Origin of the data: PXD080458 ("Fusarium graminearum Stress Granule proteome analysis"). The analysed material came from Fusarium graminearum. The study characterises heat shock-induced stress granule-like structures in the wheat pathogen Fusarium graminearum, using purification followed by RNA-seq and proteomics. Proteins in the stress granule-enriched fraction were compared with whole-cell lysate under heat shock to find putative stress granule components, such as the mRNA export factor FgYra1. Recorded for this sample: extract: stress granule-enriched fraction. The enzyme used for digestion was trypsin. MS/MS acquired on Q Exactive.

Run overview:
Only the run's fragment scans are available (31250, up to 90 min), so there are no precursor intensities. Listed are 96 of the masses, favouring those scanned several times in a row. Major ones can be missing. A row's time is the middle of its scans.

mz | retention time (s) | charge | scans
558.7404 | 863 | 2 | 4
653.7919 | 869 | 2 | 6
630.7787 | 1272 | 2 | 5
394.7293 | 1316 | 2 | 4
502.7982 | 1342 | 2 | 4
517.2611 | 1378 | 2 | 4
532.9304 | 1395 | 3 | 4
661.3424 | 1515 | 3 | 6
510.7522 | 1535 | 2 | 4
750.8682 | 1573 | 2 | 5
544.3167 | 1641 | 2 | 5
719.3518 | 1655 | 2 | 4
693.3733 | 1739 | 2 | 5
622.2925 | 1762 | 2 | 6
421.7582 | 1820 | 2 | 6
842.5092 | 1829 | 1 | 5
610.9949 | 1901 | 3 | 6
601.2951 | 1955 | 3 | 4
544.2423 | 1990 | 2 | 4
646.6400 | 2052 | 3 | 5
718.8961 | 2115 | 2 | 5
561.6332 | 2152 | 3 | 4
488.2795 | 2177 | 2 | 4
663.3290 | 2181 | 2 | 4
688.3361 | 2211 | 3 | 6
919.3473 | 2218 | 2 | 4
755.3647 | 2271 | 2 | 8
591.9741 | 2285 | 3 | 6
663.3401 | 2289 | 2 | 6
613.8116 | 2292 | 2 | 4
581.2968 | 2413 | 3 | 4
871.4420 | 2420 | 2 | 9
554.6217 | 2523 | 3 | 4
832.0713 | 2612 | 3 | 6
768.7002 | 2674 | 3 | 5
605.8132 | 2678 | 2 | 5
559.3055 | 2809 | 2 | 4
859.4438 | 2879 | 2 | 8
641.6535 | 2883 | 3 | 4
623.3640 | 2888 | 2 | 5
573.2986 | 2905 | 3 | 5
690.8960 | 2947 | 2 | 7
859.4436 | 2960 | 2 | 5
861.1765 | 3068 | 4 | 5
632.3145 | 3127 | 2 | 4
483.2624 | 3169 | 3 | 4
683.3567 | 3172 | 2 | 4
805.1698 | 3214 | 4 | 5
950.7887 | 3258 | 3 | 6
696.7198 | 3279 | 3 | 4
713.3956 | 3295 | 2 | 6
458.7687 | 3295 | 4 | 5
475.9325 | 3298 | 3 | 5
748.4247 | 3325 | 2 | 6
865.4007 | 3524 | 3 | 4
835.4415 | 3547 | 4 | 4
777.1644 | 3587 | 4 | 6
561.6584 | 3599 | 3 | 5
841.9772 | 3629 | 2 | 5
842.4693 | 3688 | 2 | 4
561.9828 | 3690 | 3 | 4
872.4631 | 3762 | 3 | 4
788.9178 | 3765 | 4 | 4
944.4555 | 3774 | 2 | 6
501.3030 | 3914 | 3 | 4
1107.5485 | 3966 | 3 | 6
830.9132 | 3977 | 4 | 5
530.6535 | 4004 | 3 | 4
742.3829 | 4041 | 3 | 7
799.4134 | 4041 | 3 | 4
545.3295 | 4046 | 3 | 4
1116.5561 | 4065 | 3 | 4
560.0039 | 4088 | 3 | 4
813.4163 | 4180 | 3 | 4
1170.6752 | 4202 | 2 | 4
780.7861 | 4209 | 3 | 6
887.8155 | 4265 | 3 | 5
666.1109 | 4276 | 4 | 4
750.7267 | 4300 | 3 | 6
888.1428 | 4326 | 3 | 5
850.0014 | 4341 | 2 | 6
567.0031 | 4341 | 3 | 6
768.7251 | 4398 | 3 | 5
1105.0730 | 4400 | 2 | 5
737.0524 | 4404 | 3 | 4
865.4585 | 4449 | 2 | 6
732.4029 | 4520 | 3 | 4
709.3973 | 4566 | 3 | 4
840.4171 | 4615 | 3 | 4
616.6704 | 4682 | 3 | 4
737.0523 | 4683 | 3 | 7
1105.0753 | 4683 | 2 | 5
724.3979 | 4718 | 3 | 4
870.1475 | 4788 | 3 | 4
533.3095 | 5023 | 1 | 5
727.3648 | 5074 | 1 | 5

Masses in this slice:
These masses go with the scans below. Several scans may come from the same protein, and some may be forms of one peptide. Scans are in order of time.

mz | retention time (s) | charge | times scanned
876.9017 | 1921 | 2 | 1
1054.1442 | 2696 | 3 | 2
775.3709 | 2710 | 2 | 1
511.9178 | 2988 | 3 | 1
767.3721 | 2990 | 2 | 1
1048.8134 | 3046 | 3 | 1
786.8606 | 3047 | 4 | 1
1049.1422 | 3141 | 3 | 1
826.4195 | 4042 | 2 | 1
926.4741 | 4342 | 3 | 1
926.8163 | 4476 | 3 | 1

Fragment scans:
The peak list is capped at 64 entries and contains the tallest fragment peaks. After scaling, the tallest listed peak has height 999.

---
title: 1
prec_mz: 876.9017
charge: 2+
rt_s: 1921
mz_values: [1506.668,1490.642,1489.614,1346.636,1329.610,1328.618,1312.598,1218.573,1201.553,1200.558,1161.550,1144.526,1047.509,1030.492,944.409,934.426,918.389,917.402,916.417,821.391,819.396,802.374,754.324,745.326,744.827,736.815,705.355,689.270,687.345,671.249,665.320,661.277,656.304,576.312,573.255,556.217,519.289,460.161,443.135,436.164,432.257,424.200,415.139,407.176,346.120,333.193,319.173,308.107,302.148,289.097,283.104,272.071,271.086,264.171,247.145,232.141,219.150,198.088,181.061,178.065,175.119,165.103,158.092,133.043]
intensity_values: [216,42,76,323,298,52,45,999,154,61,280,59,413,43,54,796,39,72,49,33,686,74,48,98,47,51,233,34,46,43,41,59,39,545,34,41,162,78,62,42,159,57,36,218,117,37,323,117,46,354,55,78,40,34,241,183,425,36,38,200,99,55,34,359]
What it could be:
1) VFC(cam)QGNLDNEGSLSGR - secure
Protein: Translocase of outer membrane 40 kDa subunit (FUG_LOCUS421448, A0A2H3HET7, Gibberella zeae)
Fragment annotation: y1 +R = 175.119, y2 +G = 232.141, y3 +S = 319.173, y4 +L = 432.257, y5 +S = 519.289, y6 +G = 576.312, y7 +E = 705.355, y10 +LDN = 1047.509, y11 +N = 1161.550, y12 +G = 1218.573, y13 +Q = 1346.636, y14 +C(cam) = 1506.668, b2 +VF = 247.145, b3 +C(cam) = 407.176, y1-17 = 158.092, y3-17 = 302.148, y7-18 = 687.345, y8-17 = 802.374, y9-18 = 916.417, y9-17 = 917.402, y10-17 = 1030.492, y11-17 = 1144.526, y12-18 = 1200.558, y12-17 = 1201.553, y13-18 = 1328.618, y13-17 = 1329.610, y14-18^2+ = 744.827, y14-17^2+ = 745.326, b6-17 = 689.270, a2 = 219.150, int C(cam)Q = 289.097, int FC(cam) = 308.107, int C(cam)QG = 346.120, int FC(cam)Q = 436.164, int C(cam)QGN = 460.161, imm C(cam) = 133.043

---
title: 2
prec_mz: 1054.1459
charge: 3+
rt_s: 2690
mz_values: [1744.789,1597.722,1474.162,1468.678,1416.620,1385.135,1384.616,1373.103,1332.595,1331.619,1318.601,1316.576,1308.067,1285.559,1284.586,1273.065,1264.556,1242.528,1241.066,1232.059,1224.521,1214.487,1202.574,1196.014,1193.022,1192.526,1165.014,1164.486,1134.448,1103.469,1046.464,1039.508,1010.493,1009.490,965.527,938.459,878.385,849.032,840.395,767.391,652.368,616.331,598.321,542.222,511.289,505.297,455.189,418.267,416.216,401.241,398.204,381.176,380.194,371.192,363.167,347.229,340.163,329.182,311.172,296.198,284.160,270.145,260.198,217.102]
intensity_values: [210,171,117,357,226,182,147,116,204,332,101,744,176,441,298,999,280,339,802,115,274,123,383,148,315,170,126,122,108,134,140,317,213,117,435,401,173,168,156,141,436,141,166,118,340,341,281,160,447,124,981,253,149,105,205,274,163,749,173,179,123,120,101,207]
What it could be:
1) SQLSISPGGQDM(ox)AQFEHEYTGNDFSASLK - secure
Protein: Translocase of outer membrane 40 kDa subunit (FUG_LOCUS421448, A0A2H3HET7, Gibberella zeae)
Fragment annotation: y2 +LK = 260.198, y3 +S = 347.229, y4 +A = 418.267, y5 +S = 505.297, y6 +F = 652.368, y7 +D = 767.391, y9 +GN = 938.459, y10 +T = 1039.508, y11 +Y = 1202.574, y12 +E = 1331.619, y13 +H = 1468.678, y14 +E = 1597.722, y15 +F = 1744.789, y19^2+ = 1103.469, y21^2+ +GQ = 1196.014, y22^2+ +G = 1224.521, y23^2+ +P = 1273.065, y24^2+ +S = 1316.576, y25^2+ +I = 1373.103, b3 +SQL = 329.182, b4 +S = 416.216, b6 +IS = 616.331, y4-17 = 401.241, y22-64^2+ = 1192.526, y23-17^2+ = 1264.556, y24-17^2+ = 1308.067, b3-18 = 311.172, b4-18 = 398.204, b5-18 = 511.289, b6-18 = 598.321, int PGGQ = 340.163, int PGGQD = 455.189, y22-64^2+ isotope = 1193.022

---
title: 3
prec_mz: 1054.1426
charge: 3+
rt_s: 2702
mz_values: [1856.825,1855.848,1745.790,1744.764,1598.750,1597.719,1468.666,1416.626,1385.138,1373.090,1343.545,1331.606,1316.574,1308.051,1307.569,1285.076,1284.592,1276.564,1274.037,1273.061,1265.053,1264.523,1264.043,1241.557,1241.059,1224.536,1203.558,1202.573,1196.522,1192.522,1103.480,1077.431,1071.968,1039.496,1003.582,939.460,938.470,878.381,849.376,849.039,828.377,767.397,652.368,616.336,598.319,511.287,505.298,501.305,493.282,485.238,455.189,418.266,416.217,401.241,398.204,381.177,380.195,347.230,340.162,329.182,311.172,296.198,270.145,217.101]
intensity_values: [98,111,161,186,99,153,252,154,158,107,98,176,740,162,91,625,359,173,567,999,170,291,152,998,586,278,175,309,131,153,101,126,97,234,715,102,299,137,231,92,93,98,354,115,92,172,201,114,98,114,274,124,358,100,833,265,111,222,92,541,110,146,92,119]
Same precursor as scan 2 and at about the same time. Shared peaks include that scan's y13, y14, y15, y19^2+, y22^2+, y23^2+, y24^2+ and y25^2+.
What it could be:
1) SQLSISPGGQDM(ox)AQFEHEYTGNDFSASLK - secure
Protein: Translocase of outer membrane 40 kDa subunit (FUG_LOCUS421448, A0A2H3HET7, Gibberella zeae)
Fragment annotation: y3 +SLK = 347.230, y4 +A = 418.266, y5 +S = 505.298, y6 +F = 652.368, y7 +D = 767.397, y9 +GN = 938.470, y10 +T = 1039.496, y11 +Y = 1202.573, y12 +E = 1331.606, y13 +H = 1468.666, y14 +E = 1597.719, y15 +F = 1744.764, y19^2+ = 1103.480, y22^2+ +GGQ = 1224.536, y23^2+ +P = 1273.061, y24^2+ +S = 1316.574, y25^2+ +I = 1373.090, b3 +SQL = 329.182, b4 +S = 416.217, b6 +IS = 616.336, b14 = 1416.626, y4-17 = 401.241, y16-17 = 1855.848, y22-64^2+ = 1192.522, y23-64^2+ = 1241.059, y23-18^2+ = 1264.043, y23-17^2+ = 1264.523, y24-18^2+ = 1307.569, y24-17^2+ = 1308.051, b3-18 = 311.172, b4-18 = 398.204, b5-18 = 511.287, b6-18 = 598.319, int PGGQ = 340.162, int PGGQD = 455.189, y23-64^2+ isotope = 1241.557

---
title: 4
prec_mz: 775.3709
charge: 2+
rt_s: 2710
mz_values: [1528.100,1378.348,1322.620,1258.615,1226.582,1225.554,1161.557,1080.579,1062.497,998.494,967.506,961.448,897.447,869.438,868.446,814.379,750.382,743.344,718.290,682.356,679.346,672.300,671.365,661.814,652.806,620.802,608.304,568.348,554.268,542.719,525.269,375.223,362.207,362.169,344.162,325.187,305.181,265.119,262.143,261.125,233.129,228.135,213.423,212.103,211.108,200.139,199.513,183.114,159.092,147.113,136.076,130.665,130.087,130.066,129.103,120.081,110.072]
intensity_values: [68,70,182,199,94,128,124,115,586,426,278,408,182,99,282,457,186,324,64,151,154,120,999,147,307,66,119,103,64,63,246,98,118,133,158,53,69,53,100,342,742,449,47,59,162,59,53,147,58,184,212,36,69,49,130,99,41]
What it could be:
1) INPYTFAAM(ox)YGTGK - secure
Protein: Translocase of outer membrane 40 kDa subunit (FUG_LOCUS421448, A0A2H3HET7, Gibberella zeae)
Fragment annotation: y1 +K = 147.113, y3 +TG = 305.181, y4 +G = 362.207, y5 +Y = 525.269, y6 +M(ox) = 672.300, y7 +A = 743.344, y8 +A = 814.379, y9 +F = 961.448, y10 +T = 1062.497, y11 +Y = 1225.554, y12 +P = 1322.620, y12^2+ = 661.814, b2 +IN = 228.135, b3 +P = 325.187, y1-18 = 129.103, y1-17 = 130.087, y6-64 = 608.304, y7-64 = 679.346, y8-64 = 750.382, y9-64 = 897.447, y10-64 = 998.494, y11-64 = 1161.557, y12-64 = 1258.615, y12-18^2+ = 652.806, b2-17 = 211.108, a2 = 200.139, int NP = 212.103, int PY-28 = 233.129, int PY = 261.125, int YT = 265.119, imm F = 120.081, imm Y = 136.076

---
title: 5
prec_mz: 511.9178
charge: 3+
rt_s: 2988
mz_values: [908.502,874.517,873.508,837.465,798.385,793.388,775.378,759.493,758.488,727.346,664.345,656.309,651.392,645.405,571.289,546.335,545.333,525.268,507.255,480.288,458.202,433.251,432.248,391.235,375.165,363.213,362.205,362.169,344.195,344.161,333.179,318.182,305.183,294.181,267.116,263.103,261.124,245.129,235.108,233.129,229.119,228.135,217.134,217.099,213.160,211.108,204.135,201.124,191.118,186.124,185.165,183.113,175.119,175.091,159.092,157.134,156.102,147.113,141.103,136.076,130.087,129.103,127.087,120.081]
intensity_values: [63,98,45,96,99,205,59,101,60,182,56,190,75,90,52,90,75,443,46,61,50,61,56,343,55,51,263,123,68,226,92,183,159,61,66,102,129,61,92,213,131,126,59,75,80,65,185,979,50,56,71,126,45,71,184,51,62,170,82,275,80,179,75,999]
Compared with scan 4, the neutral mass is about 16.00 Da lighter. The peaks in common include scan 4's b2, y1, y3, y4 and y5. Moved by the same mass: that scan's y6 to 656.309, y7 to 727.346, y8 to 798.385.
What it could be:
1) INPYTFAAMYGTGK - secure
Protein: Translocase of outer membrane 40 kDa subunit (FUG_LOCUS421448, A0A2H3HET7, Gibberella zeae)
Fragment annotation: y1 +K = 147.113, y2 +G = 204.135, y3 +T = 305.183, y4 +G = 362.205, y5 +Y = 525.268, y6 +M = 656.309, y7 +A = 727.346, y8 +A = 798.385, b2 +IN = 228.135, y1-18 = 129.103, y1-17 = 130.087, y2-18 = 186.124, y4-18 = 344.195, y5-18 = 507.255, b2-17 = 211.108, b5-18 = 571.289, int PYT-18 = 344.161, int PYT = 362.169, int NPY = 375.165, imm F = 120.081, imm Y = 136.076

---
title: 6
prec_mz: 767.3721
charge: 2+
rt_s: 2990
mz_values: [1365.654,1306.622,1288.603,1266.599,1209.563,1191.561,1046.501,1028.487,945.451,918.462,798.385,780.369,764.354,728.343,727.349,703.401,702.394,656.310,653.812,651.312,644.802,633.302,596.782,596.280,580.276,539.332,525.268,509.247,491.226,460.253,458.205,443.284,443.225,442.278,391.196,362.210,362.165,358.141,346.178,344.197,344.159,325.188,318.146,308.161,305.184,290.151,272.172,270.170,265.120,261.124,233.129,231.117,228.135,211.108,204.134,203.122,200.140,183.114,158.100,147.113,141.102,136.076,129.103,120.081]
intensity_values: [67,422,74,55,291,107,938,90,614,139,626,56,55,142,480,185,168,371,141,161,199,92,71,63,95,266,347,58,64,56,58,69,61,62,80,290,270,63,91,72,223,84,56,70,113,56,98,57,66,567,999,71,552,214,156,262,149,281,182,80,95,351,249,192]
The same neutral mass as scan 5, in a different charge state and at about the same time. Shared peaks include that scan's b2, y1, y2, y3, y5, y6, y7 and y8.
What it could be:
1) INPYTFAAMYGTGK - secure
Protein: Translocase of outer membrane 40 kDa subunit (FUG_LOCUS421448, A0A2H3HET7, Gibberella zeae)
Fragment annotation: y1 +K = 147.113, y2 +G = 204.134, y3 +T = 305.184, y5 +YG = 525.268, y6 +M = 656.310, y7 +A = 727.349, y8 +A = 798.385, y9 +F = 945.451, y10 +T = 1046.501, y11 +Y = 1209.563, y12 +P = 1306.622, y12^2+ = 653.812, b2 +IN = 228.135, b3 +P = 325.188, y1-18 = 129.103, y4-18 = 344.197, y8-18 = 780.369, y10-18 = 1028.487, y11-18 = 1191.561, y11-18^2+ = 596.280, y12-18 = 1288.603, y12-18^2+ = 644.802, b2-17 = 211.108, b3-17 = 308.161, a2 = 200.140, int PY-28 = 233.129, int PY = 261.124, int YT = 265.120, int FAA = 290.151, int TFAA = 391.196, int PYTFA = 580.276, int PYTFAA = 651.312, imm F = 120.081, imm Y = 136.076, y11-18^2+ isotope = 596.782

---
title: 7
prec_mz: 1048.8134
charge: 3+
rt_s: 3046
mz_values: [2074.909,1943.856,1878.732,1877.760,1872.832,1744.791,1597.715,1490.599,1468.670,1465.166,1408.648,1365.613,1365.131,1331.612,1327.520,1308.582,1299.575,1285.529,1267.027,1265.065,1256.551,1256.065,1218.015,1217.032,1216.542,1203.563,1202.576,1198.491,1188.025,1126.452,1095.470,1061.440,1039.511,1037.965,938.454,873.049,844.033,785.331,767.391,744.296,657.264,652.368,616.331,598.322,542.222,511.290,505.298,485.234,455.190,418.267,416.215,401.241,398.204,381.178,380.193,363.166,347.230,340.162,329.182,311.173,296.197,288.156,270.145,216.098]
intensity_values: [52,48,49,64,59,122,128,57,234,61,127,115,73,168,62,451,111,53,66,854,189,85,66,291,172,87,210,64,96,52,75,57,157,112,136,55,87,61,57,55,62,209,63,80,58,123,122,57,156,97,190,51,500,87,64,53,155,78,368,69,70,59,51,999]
Against scan 3, this peptide measures about 15.99 Da lighter. The peaks in common include scan 3's y7, y9, y10, y11, y12, y13, y14 and y15. Moved by the same mass, divided by the ion's charge: scan 3's y19^2+ to 1095.470, y22^2+ to 1216.542, y23^2+ to 1265.065, y24^2+ to 1308.582.
What it could be:
1) SQLSISPGGQDMAQFEHEYTGNDFSASLK - secure
Protein: Translocase of outer membrane 40 kDa subunit (FUG_LOCUS421448, A0A2H3HET7, Gibberella zeae)
Fragment annotation: y3 +SLK = 347.230, y4 +A = 418.267, y5 +S = 505.298, y6 +F = 652.368, y7 +D = 767.391, y9 +GN = 938.454, y10 +T = 1039.511, y11 +Y = 1202.576, y12 +E = 1331.612, y13 +H = 1468.670, y14 +E = 1597.715, y15 +F = 1744.791, y16 +Q = 1872.832, y17 +A = 1943.856, y18 +M = 2074.909, y18^2+ = 1037.965, y19^2+ +D = 1095.470, y21^2+ +GQ = 1188.025, y22^2+ +G = 1216.542, y23^2+ +P = 1265.065, y24^2+ +S = 1308.582, y25^2+ +I = 1365.131, y26^2+ +S = 1408.648, y27^2+ +L = 1465.166, b2 +SQ = 216.098, b3 +L = 329.182, b4 +S = 416.215, b6 +IS = 616.331, y4-17 = 401.241, y23-18^2+ = 1256.065, y23-17^2+ = 1256.551, y24-18^2+ = 1299.575, b3-18 = 311.173, b4-18 = 398.204, b5-18 = 511.290, b6-18 = 598.322, int SIS-18 = 270.145, int SIS = 288.156, int PGGQ = 340.162, int PGGQD = 455.190

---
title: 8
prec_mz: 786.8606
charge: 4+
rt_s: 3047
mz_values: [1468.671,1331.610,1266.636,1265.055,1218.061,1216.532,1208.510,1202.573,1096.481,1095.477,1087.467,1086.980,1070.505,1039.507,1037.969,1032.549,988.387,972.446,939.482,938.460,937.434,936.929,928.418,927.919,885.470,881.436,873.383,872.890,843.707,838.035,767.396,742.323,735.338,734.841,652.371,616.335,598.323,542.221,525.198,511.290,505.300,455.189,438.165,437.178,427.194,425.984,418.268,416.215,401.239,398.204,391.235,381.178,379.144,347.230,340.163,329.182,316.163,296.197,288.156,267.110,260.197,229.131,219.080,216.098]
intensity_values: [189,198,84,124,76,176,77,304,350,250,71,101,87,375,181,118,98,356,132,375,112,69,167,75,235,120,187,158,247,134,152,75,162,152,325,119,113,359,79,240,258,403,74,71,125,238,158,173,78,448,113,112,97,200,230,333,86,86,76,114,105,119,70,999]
The same neutral mass as scan 7, in a different charge state and at about the same time. Recurring here: scan 7's y10, y11, y12, y13, y18^2+, y19^2+, y22^2+ and y23^2+.
What it could be:
1) SQLSISPGGQDMAQFEHEYTGNDFSASLK - secure
Protein: Translocase of outer membrane 40 kDa subunit (FUG_LOCUS421448, A0A2H3HET7, Gibberella zeae)
Fragment annotation: y2 +LK = 260.197, y3 +S = 347.230, y4 +A = 418.268, y5 +S = 505.300, y6 +F = 652.371, y7 +D = 767.396, y8 +N = 881.436, y9 +G = 938.460, y10 +T = 1039.507, y11 +Y = 1202.573, y12 +E = 1331.610, y13 +H = 1468.671, y13^2+ = 734.841, y15^2+ +FE = 872.890, y16^2+ +Q = 936.929, y17^2+ +A = 972.446, y18^2+ +M = 1037.969, y19^2+ +D = 1095.477, y22^2+ +GGQ = 1216.532, y23^2+ +P = 1265.055, y23^3+ = 843.707, b2 +SQ = 216.098, b3 +L = 329.182, b4 +S = 416.215, b6 +IS = 616.335, b11 = 1070.505, y4-17 = 401.239, y16-18^2+ = 927.919, y16-17^2+ = 928.418, b4-18 = 398.204, b5-18 = 511.290, b6-18 = 598.323, int EH = 267.110, int SIS = 288.156, int PGGQ = 340.163, int PGGQD = 455.189, y13^2+ isotope = 735.338, y16^2+ isotope = 937.434

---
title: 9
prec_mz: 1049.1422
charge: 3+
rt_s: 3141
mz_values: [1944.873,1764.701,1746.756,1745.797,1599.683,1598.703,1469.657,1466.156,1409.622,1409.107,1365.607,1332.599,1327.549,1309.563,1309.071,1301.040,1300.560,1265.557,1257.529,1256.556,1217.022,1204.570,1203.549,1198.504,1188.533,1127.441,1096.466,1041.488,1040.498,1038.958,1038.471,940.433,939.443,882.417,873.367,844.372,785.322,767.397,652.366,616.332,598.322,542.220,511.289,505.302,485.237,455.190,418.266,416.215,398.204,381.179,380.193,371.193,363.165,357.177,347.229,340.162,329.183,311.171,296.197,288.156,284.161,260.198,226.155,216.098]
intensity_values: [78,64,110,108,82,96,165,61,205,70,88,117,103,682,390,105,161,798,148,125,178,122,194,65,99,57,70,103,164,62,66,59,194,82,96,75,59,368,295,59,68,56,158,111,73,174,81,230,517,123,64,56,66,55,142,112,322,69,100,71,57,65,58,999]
Against scan 7, the neutral mass is about 0.99 Da heavier. Shared peaks include that scan's b3, b4, b6, y3, y4, y5, y6 and y7. Moved by the same mass: that scan's y9 to 939.443, y10 to 1040.498, y11 to 1203.549, y12 to 1332.599, y13 to 1469.657.
What it could be:
1) SQLSISPGGQDMAQFEHEYTGN(deam)DFSASLK - secure
Protein: Translocase of outer membrane 40 kDa subunit (FUG_LOCUS421448, A0A2H3HET7, Gibberella zeae)
Fragment annotation: y2 +LK = 260.198, y3 +S = 347.229, y4 +A = 418.266, y5 +S = 505.302, y6 +F = 652.366, y7 +D = 767.397, y8 +N(deam) = 882.417, y9 +G = 939.443, y10 +T = 1040.498, y11 +Y = 1203.549, y12 +E = 1332.599, y13 +H = 1469.657, y14 +E = 1598.703, y17 +AQF = 1944.873, y18^2+ +M = 1038.471, y22^2+ = 1217.022, y23^2+ +P = 1265.557, y24^2+ +S = 1309.071, y25^2+ +I = 1365.607, y26^2+ +S = 1409.107, b2 +SQ = 216.098, b3 +L = 329.183, b4 +S = 416.215, b6 +IS = 616.332, y23-18^2+ = 1256.556, y24-17^2+ = 1300.560, b3-18 = 311.171, b4-18 = 398.204, b5-18 = 511.289, b6-18 = 598.322, int SIS = 288.156, int PGGQ = 340.162, int PGGQD = 455.190, y24^2+ isotope = 1309.563

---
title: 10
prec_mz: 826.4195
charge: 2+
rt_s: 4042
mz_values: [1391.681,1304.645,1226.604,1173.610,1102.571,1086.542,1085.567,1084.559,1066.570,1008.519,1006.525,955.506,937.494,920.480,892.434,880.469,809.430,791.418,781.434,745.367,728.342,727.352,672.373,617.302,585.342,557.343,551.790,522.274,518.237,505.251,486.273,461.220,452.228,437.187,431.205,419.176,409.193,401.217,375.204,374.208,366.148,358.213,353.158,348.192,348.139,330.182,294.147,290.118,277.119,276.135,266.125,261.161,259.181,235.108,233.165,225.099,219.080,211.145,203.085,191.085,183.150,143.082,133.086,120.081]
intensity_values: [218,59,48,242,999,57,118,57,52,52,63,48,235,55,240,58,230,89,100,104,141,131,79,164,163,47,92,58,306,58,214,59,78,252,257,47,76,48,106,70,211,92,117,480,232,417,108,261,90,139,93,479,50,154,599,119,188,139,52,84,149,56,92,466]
What it could be:
1) IFSMAPLFQVSHQF - secure
Protein: Translocase of outer membrane 40 kDa subunit (FUG_LOCUS421448, A0A2H3HET7, Gibberella zeae)
Fragment annotation: y2 +QF = 294.147, y3 +H = 431.205, y4 +S = 518.237, y5 +V = 617.302, y6 +Q = 745.367, y7 +F = 892.434, y9 +PL = 1102.571, y9^2+ = 551.790, y10 +A = 1173.610, y11 +M = 1304.645, y12 +S = 1391.681, b2 +IF = 261.161, b3 +S = 348.192, y2-18 = 276.135, y2-17 = 277.119, y6-18 = 727.352, y6-17 = 728.342, y9-18 = 1084.559, b3-18 = 330.182, b4-18 = 461.220, a2 = 233.165, int PL-28 = 183.150, int SM-28 = 191.085, int MA = 203.085, int PL = 211.145, int SM = 219.080, int SH = 225.099, int FS = 235.108, int HQ = 266.125, int SMA = 290.118, int FSM-18 = 348.139, int SHQ = 353.158, int PLF = 358.213, int FSM = 366.148, int FQV = 375.204, int FSMA = 437.187, int QVSH = 452.228, int PLFQ = 486.273, int PLFQV = 585.342, int PLFQVS = 672.373, imm F = 120.081

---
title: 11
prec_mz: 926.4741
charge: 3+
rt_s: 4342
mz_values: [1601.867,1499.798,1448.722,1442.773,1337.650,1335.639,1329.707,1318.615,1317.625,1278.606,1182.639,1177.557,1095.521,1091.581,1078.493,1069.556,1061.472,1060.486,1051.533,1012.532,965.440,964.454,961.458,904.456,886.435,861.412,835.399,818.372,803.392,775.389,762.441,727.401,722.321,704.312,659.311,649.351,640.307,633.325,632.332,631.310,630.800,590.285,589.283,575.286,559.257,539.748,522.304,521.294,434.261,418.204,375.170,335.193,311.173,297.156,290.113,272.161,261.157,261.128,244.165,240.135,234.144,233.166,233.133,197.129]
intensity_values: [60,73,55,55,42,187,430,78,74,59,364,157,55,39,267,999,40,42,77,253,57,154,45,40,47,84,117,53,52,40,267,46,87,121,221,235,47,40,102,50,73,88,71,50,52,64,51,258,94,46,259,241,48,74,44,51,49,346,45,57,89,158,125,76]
What it could be:
1) M(ox)LNPSYLEGGVTGIFIGSYLQSVTSK - secure
Protein: Translocase of outer membrane 40 kDa subunit (FUG_LOCUS421448, A0A2H3HET7, Gibberella zeae)
Fragment annotation: y2 +SK = 234.144, y3 +T = 335.193, y4 +V = 434.261, y5 +S = 521.294, y6 +Q = 649.351, y7 +L = 762.441, y9 +SY = 1012.532, y10 +G = 1069.556, y11 +I = 1182.639, y12 +F = 1329.707, y14 +GI = 1499.798, b2 +M(ox)L = 261.128, b3 +N = 375.170, b5 +PS = 559.257, b6 +Y = 722.321, b7 +L = 835.399, b8 +E = 964.454, b10 +GG = 1078.493, b11 +V = 1177.557, b12 +T = 1278.606, b13 +G = 1335.639, b14 +I = 1448.722, y6-17 = 632.332, y10-18 = 1051.533, b2-64 = 197.129, b3-64 = 311.173, b6-18 = 704.312, b7-17 = 818.372, b10-18 = 1060.486, b10-17 = 1061.472, b13-18 = 1317.625, b13-17 = 1318.615, a2 = 233.133, int TGI = 272.161, int PSYLE = 590.285

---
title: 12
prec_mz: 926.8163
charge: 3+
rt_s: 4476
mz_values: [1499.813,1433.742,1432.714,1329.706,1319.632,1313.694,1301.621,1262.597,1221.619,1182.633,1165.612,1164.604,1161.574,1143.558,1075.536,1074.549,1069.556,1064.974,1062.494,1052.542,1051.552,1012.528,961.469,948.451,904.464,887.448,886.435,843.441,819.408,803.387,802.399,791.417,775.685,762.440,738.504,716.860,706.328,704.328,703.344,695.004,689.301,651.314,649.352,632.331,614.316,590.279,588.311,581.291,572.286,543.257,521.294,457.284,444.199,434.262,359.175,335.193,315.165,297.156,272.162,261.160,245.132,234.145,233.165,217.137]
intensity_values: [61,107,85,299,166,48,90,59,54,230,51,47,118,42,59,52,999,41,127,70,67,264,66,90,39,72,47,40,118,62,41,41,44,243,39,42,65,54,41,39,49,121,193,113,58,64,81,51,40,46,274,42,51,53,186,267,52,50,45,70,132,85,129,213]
What it could be:
1) MLNP(ox)SYLEGGVTGIFIGSYLQSVTSK picked at isotope +1 - probable
Protein: Translocase of outer membrane 40 kDa subunit (FUG_LOCUS421448, A0A2H3HET7, Gibberella zeae)
Fragment annotation: y2 +SK = 234.145, y3 +T = 335.193, y4 +V = 434.262, y5 +S = 521.294, y6 +Q = 649.352, y7 +L = 762.440, y9 +SY = 1012.528, y10 +G = 1069.556, y11 +I = 1182.633, y12 +F = 1329.706, y14 +GI = 1499.813, b2 +ML = 245.132, b3 +N = 359.175, y6-17 = 632.331, y10-18 = 1051.552, y11-17 = 1165.612, a2 = 217.137, int IF-28 = 233.165, int IF = 261.160, int TGI = 272.162, int QSV-18 = 297.156, int QSV = 315.165

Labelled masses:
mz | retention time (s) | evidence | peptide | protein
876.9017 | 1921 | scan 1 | VFC(cam)QGNLDNEGSLSGR | Translocase of outer membrane 40 kDa subunit (A0A2H3HET7)
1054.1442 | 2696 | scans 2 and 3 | SQLSISPGGQDM(ox)AQFEHEYTGNDFSASLK | Translocase of outer membrane 40 kDa subunit (A0A2H3HET7)
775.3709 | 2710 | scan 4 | INPYTFAAM(ox)YGTGK | Translocase of outer membrane 40 kDa subunit (A0A2H3HET7)
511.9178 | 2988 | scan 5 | INPYTFAAMYGTGK | Translocase of outer membrane 40 kDa subunit (A0A2H3HET7)
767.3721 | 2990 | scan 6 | INPYTFAAMYGTGK | Translocase of outer membrane 40 kDa subunit (A0A2H3HET7)
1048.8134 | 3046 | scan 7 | SQLSISPGGQDMAQFEHEYTGNDFSASLK | Translocase of outer membrane 40 kDa subunit (A0A2H3HET7)
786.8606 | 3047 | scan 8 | SQLSISPGGQDMAQFEHEYTGNDFSASLK | Translocase of outer membrane 40 kDa subunit (A0A2H3HET7)
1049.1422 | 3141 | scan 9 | SQLSISPGGQDMAQFEHEYTGN(deam)DFSASLK | Translocase of outer membrane 40 kDa subunit (A0A2H3HET7)
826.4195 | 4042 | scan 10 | IFSMAPLFQVSHQF | Translocase of outer membrane 40 kDa subunit (A0A2H3HET7)
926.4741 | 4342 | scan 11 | M(ox)LNPSYLEGGVTGIFIGSYLQSVTSK | Translocase of outer membrane 40 kDa subunit (A0A2H3HET7)
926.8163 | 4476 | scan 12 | MLNP(ox)SYLEGGVTGIFIGSYLQSVTSK picked at isotope +1 | Translocase of outer membrane 40 kDa subunit (A0A2H3HET7)

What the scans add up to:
- Scans 1, 2, 3, 4, 5, 6, 7, 8, 9, 10, 11 and 12: 5 peptides of Translocase of outer membrane 40 kDa subunit (FUG_LOCUS421448, A0A2H3HET7, Gibberella zeae). These scans cover residues 73-86, 92-121 and 134-188 of its 356 residues.